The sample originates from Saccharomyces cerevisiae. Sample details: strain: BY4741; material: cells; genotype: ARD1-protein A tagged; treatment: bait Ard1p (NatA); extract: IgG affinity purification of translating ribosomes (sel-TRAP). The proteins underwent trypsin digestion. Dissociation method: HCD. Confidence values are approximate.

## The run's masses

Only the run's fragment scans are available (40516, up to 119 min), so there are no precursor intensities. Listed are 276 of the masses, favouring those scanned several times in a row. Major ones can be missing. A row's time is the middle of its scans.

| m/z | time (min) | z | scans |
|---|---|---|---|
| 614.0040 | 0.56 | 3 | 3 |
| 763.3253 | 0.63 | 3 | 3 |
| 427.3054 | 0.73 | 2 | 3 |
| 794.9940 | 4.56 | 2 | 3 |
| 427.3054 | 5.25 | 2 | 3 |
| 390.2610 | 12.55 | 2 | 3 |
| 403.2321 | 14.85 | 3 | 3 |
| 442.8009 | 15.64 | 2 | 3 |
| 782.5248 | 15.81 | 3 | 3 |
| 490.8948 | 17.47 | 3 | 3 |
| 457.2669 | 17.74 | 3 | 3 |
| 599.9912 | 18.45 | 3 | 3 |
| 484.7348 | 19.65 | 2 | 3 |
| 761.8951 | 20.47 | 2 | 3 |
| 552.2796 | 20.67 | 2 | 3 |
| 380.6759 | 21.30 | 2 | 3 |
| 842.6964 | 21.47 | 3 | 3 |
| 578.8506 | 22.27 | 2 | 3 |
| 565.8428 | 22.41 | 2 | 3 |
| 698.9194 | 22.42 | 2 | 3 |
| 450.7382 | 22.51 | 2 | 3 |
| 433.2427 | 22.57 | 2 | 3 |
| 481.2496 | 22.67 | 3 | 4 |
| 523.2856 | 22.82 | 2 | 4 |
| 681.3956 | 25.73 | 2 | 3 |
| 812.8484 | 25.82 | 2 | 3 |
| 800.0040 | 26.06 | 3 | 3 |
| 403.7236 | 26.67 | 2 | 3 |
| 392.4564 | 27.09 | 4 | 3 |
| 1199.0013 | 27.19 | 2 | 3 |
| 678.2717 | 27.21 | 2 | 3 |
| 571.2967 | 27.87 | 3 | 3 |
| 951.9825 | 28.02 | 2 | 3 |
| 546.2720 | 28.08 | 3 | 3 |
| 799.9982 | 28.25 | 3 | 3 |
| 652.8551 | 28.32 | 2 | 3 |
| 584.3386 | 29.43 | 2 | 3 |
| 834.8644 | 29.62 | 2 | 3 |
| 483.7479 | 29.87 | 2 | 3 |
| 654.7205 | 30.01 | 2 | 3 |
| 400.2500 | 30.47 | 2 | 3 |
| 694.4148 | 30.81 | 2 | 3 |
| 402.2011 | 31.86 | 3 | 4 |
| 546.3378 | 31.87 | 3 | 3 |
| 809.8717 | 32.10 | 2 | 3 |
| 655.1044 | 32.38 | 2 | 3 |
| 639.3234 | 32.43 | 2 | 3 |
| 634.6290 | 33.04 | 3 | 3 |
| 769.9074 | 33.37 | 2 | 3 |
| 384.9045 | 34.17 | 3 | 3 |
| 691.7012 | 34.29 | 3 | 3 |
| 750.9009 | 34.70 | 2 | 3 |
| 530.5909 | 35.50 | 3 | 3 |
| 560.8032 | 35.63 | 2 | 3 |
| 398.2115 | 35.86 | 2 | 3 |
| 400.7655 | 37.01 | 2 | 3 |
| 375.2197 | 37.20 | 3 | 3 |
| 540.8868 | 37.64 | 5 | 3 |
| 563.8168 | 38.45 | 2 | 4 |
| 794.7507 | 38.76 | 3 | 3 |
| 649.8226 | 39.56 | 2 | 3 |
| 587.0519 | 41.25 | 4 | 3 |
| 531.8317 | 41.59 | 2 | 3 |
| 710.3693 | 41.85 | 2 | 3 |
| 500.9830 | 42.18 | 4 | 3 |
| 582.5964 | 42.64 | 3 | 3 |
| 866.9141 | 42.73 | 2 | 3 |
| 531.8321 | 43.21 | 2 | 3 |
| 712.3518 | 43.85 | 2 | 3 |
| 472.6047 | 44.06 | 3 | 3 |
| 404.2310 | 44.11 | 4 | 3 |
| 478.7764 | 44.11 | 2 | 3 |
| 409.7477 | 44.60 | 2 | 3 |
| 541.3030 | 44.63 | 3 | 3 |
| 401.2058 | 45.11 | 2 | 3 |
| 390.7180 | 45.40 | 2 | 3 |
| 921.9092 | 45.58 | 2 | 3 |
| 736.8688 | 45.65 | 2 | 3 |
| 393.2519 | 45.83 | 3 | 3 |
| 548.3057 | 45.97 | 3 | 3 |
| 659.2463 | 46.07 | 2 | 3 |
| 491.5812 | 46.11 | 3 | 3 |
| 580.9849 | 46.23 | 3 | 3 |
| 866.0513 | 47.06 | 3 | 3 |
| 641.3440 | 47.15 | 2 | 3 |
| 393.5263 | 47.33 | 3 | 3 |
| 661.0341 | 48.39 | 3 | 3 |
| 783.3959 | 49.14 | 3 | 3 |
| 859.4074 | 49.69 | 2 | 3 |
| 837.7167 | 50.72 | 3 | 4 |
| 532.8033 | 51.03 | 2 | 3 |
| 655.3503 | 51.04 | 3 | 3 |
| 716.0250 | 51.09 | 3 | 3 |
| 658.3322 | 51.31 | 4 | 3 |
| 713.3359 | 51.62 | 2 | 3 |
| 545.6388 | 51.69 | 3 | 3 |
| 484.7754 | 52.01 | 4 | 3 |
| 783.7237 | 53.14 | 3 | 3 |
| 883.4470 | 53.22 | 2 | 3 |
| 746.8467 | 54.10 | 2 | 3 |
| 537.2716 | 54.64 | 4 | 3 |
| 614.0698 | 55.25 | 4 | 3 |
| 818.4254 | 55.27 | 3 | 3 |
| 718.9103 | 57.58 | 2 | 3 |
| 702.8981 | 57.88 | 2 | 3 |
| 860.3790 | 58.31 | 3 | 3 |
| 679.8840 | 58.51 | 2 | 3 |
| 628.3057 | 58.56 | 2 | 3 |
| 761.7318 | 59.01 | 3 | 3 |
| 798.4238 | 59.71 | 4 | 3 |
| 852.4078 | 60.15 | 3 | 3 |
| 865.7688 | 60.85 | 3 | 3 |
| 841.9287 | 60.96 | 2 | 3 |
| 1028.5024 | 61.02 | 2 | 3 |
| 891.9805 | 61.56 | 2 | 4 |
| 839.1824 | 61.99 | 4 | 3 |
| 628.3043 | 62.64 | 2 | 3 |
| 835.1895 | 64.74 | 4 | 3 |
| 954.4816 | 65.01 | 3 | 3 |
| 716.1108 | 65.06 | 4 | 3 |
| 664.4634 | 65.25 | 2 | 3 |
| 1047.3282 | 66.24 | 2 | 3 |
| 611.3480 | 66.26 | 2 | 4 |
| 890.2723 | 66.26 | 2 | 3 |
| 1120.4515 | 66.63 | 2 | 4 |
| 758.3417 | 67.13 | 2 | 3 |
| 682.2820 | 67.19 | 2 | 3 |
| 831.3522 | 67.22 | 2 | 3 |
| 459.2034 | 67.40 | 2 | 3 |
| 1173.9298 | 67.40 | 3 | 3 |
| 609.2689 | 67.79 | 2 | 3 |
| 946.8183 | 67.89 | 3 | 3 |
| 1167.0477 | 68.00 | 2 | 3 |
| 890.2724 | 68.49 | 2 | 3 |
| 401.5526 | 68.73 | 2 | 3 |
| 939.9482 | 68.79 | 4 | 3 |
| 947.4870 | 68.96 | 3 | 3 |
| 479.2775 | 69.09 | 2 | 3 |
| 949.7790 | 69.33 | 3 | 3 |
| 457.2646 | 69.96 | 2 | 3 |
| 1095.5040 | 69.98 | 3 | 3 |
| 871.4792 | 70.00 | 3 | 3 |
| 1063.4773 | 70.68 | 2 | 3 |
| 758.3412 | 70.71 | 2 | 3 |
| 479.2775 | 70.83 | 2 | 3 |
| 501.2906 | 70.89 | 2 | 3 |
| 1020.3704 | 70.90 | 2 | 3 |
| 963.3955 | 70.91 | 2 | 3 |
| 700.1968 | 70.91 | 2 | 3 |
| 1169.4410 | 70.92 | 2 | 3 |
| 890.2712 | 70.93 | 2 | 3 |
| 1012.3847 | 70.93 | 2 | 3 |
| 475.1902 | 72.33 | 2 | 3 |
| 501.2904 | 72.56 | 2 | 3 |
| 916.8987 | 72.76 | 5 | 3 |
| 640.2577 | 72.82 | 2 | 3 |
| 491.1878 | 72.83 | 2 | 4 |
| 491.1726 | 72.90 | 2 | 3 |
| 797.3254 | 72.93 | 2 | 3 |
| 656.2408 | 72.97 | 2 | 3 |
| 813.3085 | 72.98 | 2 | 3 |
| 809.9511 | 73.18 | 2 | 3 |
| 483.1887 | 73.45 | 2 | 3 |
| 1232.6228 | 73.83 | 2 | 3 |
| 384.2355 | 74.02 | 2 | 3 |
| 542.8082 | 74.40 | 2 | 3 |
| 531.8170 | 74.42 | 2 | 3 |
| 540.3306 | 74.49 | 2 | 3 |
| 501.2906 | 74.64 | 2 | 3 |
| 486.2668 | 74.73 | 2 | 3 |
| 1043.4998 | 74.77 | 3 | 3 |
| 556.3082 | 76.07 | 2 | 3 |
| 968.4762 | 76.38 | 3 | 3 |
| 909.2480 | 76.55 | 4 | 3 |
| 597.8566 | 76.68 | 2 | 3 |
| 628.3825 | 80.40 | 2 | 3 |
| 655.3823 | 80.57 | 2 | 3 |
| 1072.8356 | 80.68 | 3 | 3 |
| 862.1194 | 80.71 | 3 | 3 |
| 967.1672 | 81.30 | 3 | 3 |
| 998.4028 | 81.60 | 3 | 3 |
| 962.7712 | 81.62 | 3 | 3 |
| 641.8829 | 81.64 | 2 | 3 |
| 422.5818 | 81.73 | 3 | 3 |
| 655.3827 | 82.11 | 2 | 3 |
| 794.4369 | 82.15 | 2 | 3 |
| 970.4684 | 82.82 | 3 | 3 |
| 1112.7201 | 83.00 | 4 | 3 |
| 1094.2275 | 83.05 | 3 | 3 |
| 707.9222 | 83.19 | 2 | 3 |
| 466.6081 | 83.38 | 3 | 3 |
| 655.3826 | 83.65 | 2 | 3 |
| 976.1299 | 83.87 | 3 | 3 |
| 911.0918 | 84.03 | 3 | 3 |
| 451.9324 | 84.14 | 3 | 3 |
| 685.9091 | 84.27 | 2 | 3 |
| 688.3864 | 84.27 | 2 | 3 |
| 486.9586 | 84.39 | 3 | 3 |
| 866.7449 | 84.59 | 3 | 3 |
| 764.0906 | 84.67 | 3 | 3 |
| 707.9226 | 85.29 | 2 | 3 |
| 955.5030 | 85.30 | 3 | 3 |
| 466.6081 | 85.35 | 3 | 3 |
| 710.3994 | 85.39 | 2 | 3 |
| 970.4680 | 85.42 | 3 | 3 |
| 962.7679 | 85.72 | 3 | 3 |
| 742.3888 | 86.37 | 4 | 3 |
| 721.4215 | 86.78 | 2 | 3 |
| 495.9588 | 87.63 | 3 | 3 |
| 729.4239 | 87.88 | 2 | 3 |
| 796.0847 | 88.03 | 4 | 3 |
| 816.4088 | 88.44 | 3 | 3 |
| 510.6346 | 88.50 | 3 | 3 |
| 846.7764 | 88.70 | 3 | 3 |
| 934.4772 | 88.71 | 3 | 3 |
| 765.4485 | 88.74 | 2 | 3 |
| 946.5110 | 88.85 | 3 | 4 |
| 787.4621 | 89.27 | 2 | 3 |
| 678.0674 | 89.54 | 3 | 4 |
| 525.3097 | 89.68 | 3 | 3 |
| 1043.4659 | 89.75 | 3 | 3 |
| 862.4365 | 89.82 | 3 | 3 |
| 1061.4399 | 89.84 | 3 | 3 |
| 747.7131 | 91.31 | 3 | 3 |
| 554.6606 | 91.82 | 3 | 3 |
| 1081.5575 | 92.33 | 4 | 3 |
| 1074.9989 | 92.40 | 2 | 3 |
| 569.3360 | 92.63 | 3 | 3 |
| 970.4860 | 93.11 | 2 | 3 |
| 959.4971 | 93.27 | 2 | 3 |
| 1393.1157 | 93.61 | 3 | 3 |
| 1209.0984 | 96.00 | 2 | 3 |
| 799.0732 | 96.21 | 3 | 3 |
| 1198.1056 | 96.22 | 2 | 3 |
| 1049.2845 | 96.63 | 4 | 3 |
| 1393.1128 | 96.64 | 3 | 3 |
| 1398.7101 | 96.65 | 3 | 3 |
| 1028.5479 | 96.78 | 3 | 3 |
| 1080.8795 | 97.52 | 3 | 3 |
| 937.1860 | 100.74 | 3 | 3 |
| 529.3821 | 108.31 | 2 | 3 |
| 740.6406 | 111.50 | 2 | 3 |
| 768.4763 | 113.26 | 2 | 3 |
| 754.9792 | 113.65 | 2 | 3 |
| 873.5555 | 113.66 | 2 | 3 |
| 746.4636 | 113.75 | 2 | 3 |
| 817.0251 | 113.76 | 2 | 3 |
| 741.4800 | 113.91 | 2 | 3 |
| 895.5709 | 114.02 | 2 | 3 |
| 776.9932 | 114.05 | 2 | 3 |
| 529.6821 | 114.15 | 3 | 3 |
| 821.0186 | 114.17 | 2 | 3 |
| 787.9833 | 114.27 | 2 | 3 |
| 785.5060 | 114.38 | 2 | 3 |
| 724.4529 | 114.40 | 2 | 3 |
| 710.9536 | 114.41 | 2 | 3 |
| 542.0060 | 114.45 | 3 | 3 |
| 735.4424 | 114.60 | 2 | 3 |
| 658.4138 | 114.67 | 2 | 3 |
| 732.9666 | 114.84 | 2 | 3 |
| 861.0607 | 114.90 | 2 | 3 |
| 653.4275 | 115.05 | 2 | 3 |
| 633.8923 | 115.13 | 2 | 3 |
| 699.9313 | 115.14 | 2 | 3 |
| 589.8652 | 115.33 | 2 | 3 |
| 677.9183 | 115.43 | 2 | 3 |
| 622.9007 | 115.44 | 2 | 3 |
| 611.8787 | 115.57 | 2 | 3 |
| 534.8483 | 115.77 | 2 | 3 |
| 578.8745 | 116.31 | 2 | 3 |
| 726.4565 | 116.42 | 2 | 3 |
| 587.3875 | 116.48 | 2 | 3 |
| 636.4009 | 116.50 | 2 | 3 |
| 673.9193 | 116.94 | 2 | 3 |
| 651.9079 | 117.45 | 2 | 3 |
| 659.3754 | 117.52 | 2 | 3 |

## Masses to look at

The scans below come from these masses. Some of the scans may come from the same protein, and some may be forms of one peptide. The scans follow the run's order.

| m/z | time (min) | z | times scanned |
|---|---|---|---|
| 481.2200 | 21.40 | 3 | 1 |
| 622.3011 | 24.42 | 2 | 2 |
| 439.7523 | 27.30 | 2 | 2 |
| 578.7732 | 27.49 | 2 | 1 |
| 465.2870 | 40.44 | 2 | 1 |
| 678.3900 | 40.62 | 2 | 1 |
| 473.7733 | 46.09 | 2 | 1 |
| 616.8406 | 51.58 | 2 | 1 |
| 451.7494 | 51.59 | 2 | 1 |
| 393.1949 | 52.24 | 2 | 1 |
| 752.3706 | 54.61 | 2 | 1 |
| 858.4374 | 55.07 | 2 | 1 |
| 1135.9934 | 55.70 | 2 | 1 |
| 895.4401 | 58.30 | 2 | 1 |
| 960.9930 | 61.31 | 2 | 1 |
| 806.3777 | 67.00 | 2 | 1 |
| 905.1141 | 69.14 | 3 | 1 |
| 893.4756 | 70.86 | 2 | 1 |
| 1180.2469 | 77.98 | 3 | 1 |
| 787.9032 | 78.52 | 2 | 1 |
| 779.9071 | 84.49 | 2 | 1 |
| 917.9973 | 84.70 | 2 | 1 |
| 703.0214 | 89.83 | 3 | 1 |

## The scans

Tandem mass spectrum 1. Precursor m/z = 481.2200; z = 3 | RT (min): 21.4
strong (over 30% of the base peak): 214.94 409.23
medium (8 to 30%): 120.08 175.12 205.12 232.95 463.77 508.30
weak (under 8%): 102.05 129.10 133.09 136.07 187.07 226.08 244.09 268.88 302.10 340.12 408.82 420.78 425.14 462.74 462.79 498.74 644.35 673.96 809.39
Peak labels: a1 102.05, immonium F 120.08, y1 175.12, int. GE 187.07, y3²⁺ 205.12, b2-H2O 226.08, b2 244.09, int. DGE 302.10, b3-H2O 340.12, y3 409.23, y4 508.30, y7 809.39
Potential peptides:
#1 ENNFQDGEVPHR (prob. 90%)

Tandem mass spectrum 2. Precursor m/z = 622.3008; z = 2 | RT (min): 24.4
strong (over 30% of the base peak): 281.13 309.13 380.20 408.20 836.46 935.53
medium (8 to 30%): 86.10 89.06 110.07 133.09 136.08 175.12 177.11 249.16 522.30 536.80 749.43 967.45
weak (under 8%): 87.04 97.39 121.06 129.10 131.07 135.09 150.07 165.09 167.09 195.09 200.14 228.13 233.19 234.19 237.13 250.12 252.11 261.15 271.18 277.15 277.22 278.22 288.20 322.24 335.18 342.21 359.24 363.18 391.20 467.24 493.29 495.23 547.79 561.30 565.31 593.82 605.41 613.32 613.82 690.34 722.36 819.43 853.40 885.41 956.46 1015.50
Peak labels: immonium L/I 86.10, y1-H2O 129.10, immonium Y 136.08, a2 249.16, y2 261.15, b2 277.15, y3-H2O 342.21, b3 391.20, y5 561.30, y6 690.34, y7 853.40, y8 967.45
Potential peptides:
#1 YINYESNVNK (prob. 90%)

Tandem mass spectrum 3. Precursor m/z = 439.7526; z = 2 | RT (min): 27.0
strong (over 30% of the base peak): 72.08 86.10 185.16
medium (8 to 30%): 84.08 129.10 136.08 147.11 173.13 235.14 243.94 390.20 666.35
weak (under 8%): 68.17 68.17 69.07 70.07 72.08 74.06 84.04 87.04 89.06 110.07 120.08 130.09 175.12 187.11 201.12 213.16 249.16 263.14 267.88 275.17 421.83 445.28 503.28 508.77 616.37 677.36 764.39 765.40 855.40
Peak labels: immonium V 72.08, immonium E-H2O 84.04, immonium K-NH3 84.08, immonium L/I 86.10, y1-H2O 129.10, y1-NH3 130.09, immonium Y 136.08, y1 147.11, a2 185.16, b2 213.16, y3 390.20, y4 503.28, y5 666.35
Potential peptides:
#1 IVYLNEK (prob. 99%)

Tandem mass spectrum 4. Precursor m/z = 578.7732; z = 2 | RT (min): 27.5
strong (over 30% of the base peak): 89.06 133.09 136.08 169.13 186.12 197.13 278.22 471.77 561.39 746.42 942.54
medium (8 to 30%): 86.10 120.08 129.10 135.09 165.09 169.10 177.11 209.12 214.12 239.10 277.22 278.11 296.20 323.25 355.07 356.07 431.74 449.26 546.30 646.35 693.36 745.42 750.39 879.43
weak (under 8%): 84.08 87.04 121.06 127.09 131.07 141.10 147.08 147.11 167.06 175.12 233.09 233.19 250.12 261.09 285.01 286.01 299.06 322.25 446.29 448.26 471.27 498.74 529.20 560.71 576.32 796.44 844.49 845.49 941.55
Peak labels: immonium F 120.08, immonium Y 136.08, y1 175.12, a2 250.12, b2-NH3 261.09, b2 278.11, y5 546.30, y6 693.36, y7 750.39, y8 879.43
Potential peptides:
#1 YNEGFSNAVR (prob. 99%)

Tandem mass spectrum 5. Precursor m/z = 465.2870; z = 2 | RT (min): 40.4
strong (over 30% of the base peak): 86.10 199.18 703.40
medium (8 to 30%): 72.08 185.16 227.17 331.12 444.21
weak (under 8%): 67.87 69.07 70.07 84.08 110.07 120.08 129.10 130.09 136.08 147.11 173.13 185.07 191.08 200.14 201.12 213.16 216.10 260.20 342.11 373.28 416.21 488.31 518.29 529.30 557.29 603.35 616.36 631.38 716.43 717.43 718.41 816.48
Peak labels: immonium K-NH3 84.08, immonium L/I 86.10, y1-H2O 129.10, y1-NH3 130.09, y1 147.11, int. IS-CO 173.13, a2 199.18, int. IS 201.12, int. SQ 216.10, b2 227.17, y2 260.20, int. SQD 331.12, y3 373.28, int. ISQD 444.21, y4 488.31, a5 529.30, b5 557.29, y5 616.36, y6 703.40, y7 816.48
Potential peptides:
#1 LISQDILK (prob. 99%)

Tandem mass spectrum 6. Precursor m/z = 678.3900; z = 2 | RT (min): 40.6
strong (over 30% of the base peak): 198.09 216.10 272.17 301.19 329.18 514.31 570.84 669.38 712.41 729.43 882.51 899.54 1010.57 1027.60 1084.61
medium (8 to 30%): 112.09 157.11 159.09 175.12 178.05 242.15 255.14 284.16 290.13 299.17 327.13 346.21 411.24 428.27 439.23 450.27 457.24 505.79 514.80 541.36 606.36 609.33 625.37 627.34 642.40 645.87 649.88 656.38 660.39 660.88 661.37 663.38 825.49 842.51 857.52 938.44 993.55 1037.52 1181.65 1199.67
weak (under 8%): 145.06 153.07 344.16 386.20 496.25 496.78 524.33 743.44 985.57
Peak labels: immonium R-NH3 112.09, b2 145.06, y1-H2O 157.11, y1 175.12, b3-H2O 198.09, b3 216.10, int. LQ 242.15, y2-NH3 255.14, y2 272.17, int. LQG 299.17, a4 301.19, b4 329.18, int. QGIS 386.20, y3-NH3 411.24, y3 428.27, b5-H2O 439.23, y8²⁺ 450.27, b5 457.24, b6-H2O 496.25, y9-NH3²⁺ 505.79, y4-NH3 524.33, y4 541.36, y10²⁺ 570.84, y11²⁺ 606.36, b7-H2O 609.33, y5-NH3 625.37, b7 627.34, y5 642.40, y12²⁺ 649.88, precursor-H2O²⁺ 669.38, y6-NH3 712.41, y6 729.43, y7-NH3 825.49, y7 842.51, y8-NH3 882.51, y8 899.54, y9-NH3 1010.57, y9 1027.60, b11 1084.61, b12 1181.65
Potential peptides:
#1 GSALQGISTLRPR (prob. 99%)

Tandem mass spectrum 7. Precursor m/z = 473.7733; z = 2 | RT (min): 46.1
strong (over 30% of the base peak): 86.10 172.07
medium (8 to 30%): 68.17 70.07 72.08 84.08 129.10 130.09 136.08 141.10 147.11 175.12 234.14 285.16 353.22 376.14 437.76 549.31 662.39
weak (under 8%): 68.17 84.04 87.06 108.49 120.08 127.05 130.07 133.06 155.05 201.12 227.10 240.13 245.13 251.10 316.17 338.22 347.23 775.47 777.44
Peak labels: immonium K-NH3 84.08, immonium L/I 86.10, immonium N 87.06, y1-H2O 129.10, y1-NH3 130.09, y1 147.11, b2-NH3 155.05, b2 172.07, y4-NH3²⁺ 201.12, y2 234.14, int. LM 245.13, b3 285.16, int. LMA 316.17, y3 347.23, y5 549.31, y6 662.39, y7 775.47
Potential peptides:
#1 GNLLMAISK (prob. 99%)

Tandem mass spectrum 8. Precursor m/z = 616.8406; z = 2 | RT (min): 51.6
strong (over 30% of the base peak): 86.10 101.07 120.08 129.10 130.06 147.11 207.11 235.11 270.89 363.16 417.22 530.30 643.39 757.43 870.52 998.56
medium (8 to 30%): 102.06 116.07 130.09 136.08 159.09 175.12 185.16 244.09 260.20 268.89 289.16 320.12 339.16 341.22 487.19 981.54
Peak labels: immonium L/I 86.10, immonium Q 101.07, immonium F 120.08, y1 175.12, a2 207.11, b2 235.11, y2 289.16, int. LNL 341.22, b3 363.16, y3 417.22, y4 530.30, y5 643.39, y6 757.43, y7 870.52, y8-NH3 981.54, y8 998.56
Potential peptides:
#1 SFQLNLIQNR (prob. 99%)

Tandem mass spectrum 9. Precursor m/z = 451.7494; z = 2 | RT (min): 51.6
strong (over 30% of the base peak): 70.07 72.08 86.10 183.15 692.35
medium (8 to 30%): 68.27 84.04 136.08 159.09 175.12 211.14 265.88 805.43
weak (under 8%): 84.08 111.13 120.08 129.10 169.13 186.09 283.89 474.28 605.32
Peak labels: immonium P 70.07, immonium L/I 86.10, immonium W 159.09, y1 175.12, a2 183.15, b2 211.14, y3 474.28, y4 605.32, y5 692.35, y6 805.43
Potential peptides:
#1 PLSMWLR (prob. 99%)

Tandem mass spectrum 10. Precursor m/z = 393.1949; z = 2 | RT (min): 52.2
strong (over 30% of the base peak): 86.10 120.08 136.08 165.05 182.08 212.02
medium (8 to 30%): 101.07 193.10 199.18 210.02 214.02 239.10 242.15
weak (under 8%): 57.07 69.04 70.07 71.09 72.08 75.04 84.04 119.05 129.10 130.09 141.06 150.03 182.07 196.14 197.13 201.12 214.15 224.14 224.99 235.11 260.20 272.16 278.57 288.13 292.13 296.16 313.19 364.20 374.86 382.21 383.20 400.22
Peak labels: immonium Q-NH3 84.04, immonium L/I 86.10, a1 101.07, immonium F 120.08, immonium Y 136.08, y1 182.08, a2 214.15, b2-H2O 224.14, int. SF 235.11, y2 239.10, b2 242.15, int. LAS 272.16, int. SFG 292.13, b3-NH3 296.16, b3 313.19, b4-H2O 382.21, b4 400.22
Potential peptides:
#1 QLASFGY (prob. 98%)

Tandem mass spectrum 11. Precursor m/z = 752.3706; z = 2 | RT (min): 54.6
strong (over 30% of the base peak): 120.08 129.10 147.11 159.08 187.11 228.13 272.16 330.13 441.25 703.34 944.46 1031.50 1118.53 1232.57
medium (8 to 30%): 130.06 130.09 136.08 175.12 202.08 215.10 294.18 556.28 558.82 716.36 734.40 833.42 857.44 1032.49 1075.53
Peak labels: immonium F 120.08, y1-H2O 129.10, y1-NH3 130.09, y1 147.11, b2 159.08, int. NS 202.08, int. LN 228.13, b3 272.16, y2 294.18, y3 441.25, y4 556.28, y7 857.44, y8 944.46, y9 1031.50, y10 1118.53, y11 1232.57
Potential peptides:
#1 TGLNSSSSTIDFFK (prob. 99%)

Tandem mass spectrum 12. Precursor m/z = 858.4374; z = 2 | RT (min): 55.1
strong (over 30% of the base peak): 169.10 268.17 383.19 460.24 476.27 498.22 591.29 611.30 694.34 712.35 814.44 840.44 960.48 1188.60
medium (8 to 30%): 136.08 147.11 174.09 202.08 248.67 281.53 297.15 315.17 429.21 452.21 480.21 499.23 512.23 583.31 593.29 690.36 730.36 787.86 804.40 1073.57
Peak labels: y1 147.11, a2 174.09, b2 202.08, b3-H2O 297.15, b3 315.17, b4 429.21, y4 460.24, y5 591.29, y7 804.40, y9 960.48, y10 1073.57, y11 1188.60
Potential peptides:
#1 NSLNVDIGVNVMPSEK (prob. 99%)

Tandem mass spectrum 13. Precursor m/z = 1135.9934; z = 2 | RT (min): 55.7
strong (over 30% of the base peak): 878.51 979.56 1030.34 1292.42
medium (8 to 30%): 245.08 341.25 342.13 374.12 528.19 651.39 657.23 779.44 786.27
Peak labels: y2-H2O 245.08, b3 341.25, int. PED 342.13, int. DEE 374.12, int. PEDAD 528.19, b5 651.39, int. PEDADE 657.23, b6 779.44, b7 878.51, b8 979.56, y11 1292.42
Potential peptides:
#1 KLVFYQVTPEDADEEEDDE (prob. 90%)

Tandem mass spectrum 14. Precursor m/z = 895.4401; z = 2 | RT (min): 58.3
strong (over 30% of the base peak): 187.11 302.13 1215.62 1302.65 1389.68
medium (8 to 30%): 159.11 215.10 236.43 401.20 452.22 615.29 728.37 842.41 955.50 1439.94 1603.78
Peak labels: a2 159.11, b2 187.11, int. VD 215.10, b3 302.13, b4 401.20, y3 452.22, y4 615.29, y5 728.37, y6 842.41, y7 955.50, y9 1215.62, y10 1302.65, y11 1389.68, y13 1603.78
Potential peptides:
#1 SVDVSSPYINLYYNR (prob. 99%)

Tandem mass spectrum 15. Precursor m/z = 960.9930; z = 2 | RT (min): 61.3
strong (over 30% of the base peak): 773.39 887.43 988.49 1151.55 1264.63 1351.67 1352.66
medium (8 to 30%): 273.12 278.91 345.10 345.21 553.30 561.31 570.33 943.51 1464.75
Peak labels: int. TGN 273.12, b6-NH3 553.30, y4 561.31, b6 570.33, y6 773.39, y7 887.43, y8 988.49, y9 1151.55, y10 1264.63, y11 1351.67, y12 1464.75
Potential peptides:
#1 LATGNISLYTNPDTVWR (prob. 99%)

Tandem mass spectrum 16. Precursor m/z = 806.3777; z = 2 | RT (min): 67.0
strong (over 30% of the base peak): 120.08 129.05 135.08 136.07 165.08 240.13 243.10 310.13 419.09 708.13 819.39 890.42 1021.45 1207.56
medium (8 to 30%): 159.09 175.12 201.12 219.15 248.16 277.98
Peak labels: immonium F 120.08, immonium W 159.09, int. TV 201.12, b3-H2O 240.13, y2 248.16, y7 819.39, b8 890.42, y9 1021.45, y10 1207.56
Potential peptides:
#1 GTVFWMAPEMVDTK (prob. 90%)

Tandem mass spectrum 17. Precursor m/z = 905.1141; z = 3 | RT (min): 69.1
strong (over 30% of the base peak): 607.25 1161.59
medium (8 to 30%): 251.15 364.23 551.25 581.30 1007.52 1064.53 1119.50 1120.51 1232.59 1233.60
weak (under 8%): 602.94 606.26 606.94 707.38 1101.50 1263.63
Peak labels: b2 251.15, b3 364.23, b9-H2O²⁺ 551.25, y10²⁺ 581.30, y8 1007.52, y9 1064.53, b9-H2O 1101.50, b9 1119.50, b9 13C 1120.51, y10 1161.59, b10 1232.59, b10 13C 1233.60
Potential peptides:
#1 LHIYDFDNTLFATPGPTEQLYTR selected as M+1 (prob. 90%)

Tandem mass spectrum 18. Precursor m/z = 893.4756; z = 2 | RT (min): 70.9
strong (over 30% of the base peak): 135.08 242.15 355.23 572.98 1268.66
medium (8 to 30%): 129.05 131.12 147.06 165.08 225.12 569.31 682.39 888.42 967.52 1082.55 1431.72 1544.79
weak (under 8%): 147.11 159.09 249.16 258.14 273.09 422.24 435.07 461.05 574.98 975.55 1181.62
Peak labels: y1 147.11, b2-NH3 225.12, b2 242.15, y2-NH3 258.14, b3 355.23, y3 422.24, y4 569.31, y5 682.39, y8 967.52, y9 1082.55, y10 1181.62, y11 1268.66, y12 1431.72, y13 1544.79
Potential peptides:
#1 IQLYSVDGEVLFFQK (prob. 99%)

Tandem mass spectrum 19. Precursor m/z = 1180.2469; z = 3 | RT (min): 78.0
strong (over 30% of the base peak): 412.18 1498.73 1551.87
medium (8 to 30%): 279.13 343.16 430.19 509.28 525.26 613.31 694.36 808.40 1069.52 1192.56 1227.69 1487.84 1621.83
Peak labels: b3 343.16, b4-H2O 412.18, b4 430.19, y4 509.28, b5-H2O 525.26, y6 694.36, y14 1621.83
Potential peptides:
#1 DLNSLPSVTDLPEMDSTTPVNEIFLDGQPQHK selected as M+1 (prob. 45%)
#2 DLNSLPSVTDLPEMDSTTPVN[Deamidated]EIFLDGQPQHK (prob. 15%)

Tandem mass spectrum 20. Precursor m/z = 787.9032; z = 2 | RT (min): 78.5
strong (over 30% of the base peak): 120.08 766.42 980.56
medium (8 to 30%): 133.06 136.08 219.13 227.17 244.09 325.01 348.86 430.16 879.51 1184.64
Peak labels: immonium F 120.08, immonium Y 136.08, b2 244.09, y6 766.42, y7 879.51, y8 980.56, y10 1184.64
Potential peptides:
#1 ENFGFTIPIFYAR (prob. 90%)

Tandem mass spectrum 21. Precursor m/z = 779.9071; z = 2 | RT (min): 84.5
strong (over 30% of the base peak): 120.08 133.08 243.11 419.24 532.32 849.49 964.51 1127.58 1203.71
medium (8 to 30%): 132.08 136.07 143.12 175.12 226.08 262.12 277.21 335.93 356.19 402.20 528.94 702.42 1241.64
Peak labels: immonium F 120.08, immonium Y 136.07, a2 143.12, y1 175.12, int. FN 262.12, y3 419.24, y4 532.32, y6 702.42, y7 849.49, y8 964.51, y9 1127.58, y10 1241.64
Potential peptides:
#1 GLFNYDFGLLPFR (prob. 99%)

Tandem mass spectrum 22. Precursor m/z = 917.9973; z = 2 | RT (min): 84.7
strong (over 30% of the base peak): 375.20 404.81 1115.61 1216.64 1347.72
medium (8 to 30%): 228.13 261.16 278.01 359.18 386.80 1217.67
Peak labels: int. LN 228.13, b2 261.16, int. NIM 359.18, b3 375.20, y9 1115.61, y10 1216.64, y11 1347.72
Potential peptides:
#1 FLNIMTPLNEFNLLR (prob. 90%)

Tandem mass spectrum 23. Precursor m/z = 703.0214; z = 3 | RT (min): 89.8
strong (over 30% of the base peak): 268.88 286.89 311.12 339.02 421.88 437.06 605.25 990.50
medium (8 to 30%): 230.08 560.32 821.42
Peak labels: b2 230.08, y5 560.32, y9 990.50
Potential peptides:
#1 DNVDFILSNVDLAMANSLR (prob. 60%)

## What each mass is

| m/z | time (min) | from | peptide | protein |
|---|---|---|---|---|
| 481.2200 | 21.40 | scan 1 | ENNFQDGEVPHR | DCP2 |
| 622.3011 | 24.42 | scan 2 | YINYESNVNK | UTP6 |
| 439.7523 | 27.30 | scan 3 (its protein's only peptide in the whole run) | IVYLNEK | ARG5,6 (rests on one peptide) |
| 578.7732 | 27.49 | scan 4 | YNEGFSNAVR | CTF18 |
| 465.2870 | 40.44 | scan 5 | LISQDILK | DCP2 |
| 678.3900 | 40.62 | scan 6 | GSALQGISTLRPR | RPL34A (or a close relative) |
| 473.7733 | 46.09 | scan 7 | GNLLMAISK | PFS2 |
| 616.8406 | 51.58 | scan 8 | SFQLNLIQNR | CTF18 |
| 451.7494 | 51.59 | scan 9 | PLSMWLR | DCP2 |
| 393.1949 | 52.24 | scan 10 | QLASFGY | RPL16B |
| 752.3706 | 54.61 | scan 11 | TGLNSSSSTIDFFK | CTF18 |
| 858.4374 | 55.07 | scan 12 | NSLNVDIGVNVMPSEK | DCP2 |
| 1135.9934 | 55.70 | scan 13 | KLVFYQVTPEDADEEEDDE | RPL22B |
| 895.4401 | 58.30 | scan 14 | SVDVSSPYINLYYNR | PFS2 |
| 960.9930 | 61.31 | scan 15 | LATGNISLYTNPDTVWR | CTF18 |
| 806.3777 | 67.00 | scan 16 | GTVFWMAPEMVDTK | BCK1 |
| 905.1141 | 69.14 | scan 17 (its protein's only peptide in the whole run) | LHIYDFDNTLFATPGPTEQLYTR selected as M+1 | YMR265C (rests on one peptide) |
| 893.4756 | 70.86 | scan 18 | IQLYSVDGEVLFFQK | TMA20 |
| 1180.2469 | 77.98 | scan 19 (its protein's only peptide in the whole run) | DLNSLPSVTDLPEMDSTTPVNEIFLDGQPQHK selected as M+1 (only a guess) | BCK2, if the peptide is right (rests on one peptide) |
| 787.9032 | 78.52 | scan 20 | ENFGFTIPIFYAR | DGA1 |
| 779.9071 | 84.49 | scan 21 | GLFNYDFGLLPFR | DGA1 |
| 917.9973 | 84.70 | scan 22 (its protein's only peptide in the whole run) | FLNIMTPLNEFNLLR | LYS14 (rests on one peptide) |
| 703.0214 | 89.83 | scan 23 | DNVDFILSNVDLAMANSLR (uncertain) | RPB3, if the peptide is right |

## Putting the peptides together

- Scans 1, 5, 9 and 12: 4 peptides of m7GpppN-mRNA hydrolase (DCP2, P53550). These scans cover residues 230-236, 547-562 and 654-673 of its 970 residues.
- Scans 4, 8, 11 and 15: 4 peptides of Chromosome transmission fidelity protein 18 (CTF18, P49956). These scans cover residues 58-74, 585-594, 669-682 and 722-731 of its 741 residues.
- Scans 7 and 14: 2 peptides of Polyadenylation factor subunit 2 (PFS2, P42841). These scans cover residues 32-46 and 274-282 of its 465 residues.
- Scans 20 and 21: 2 peptides of Diacylglycerol O-acyltransferase 1 (DGA1, Q08650). These scans cover residues 335-360 of its 418 residues.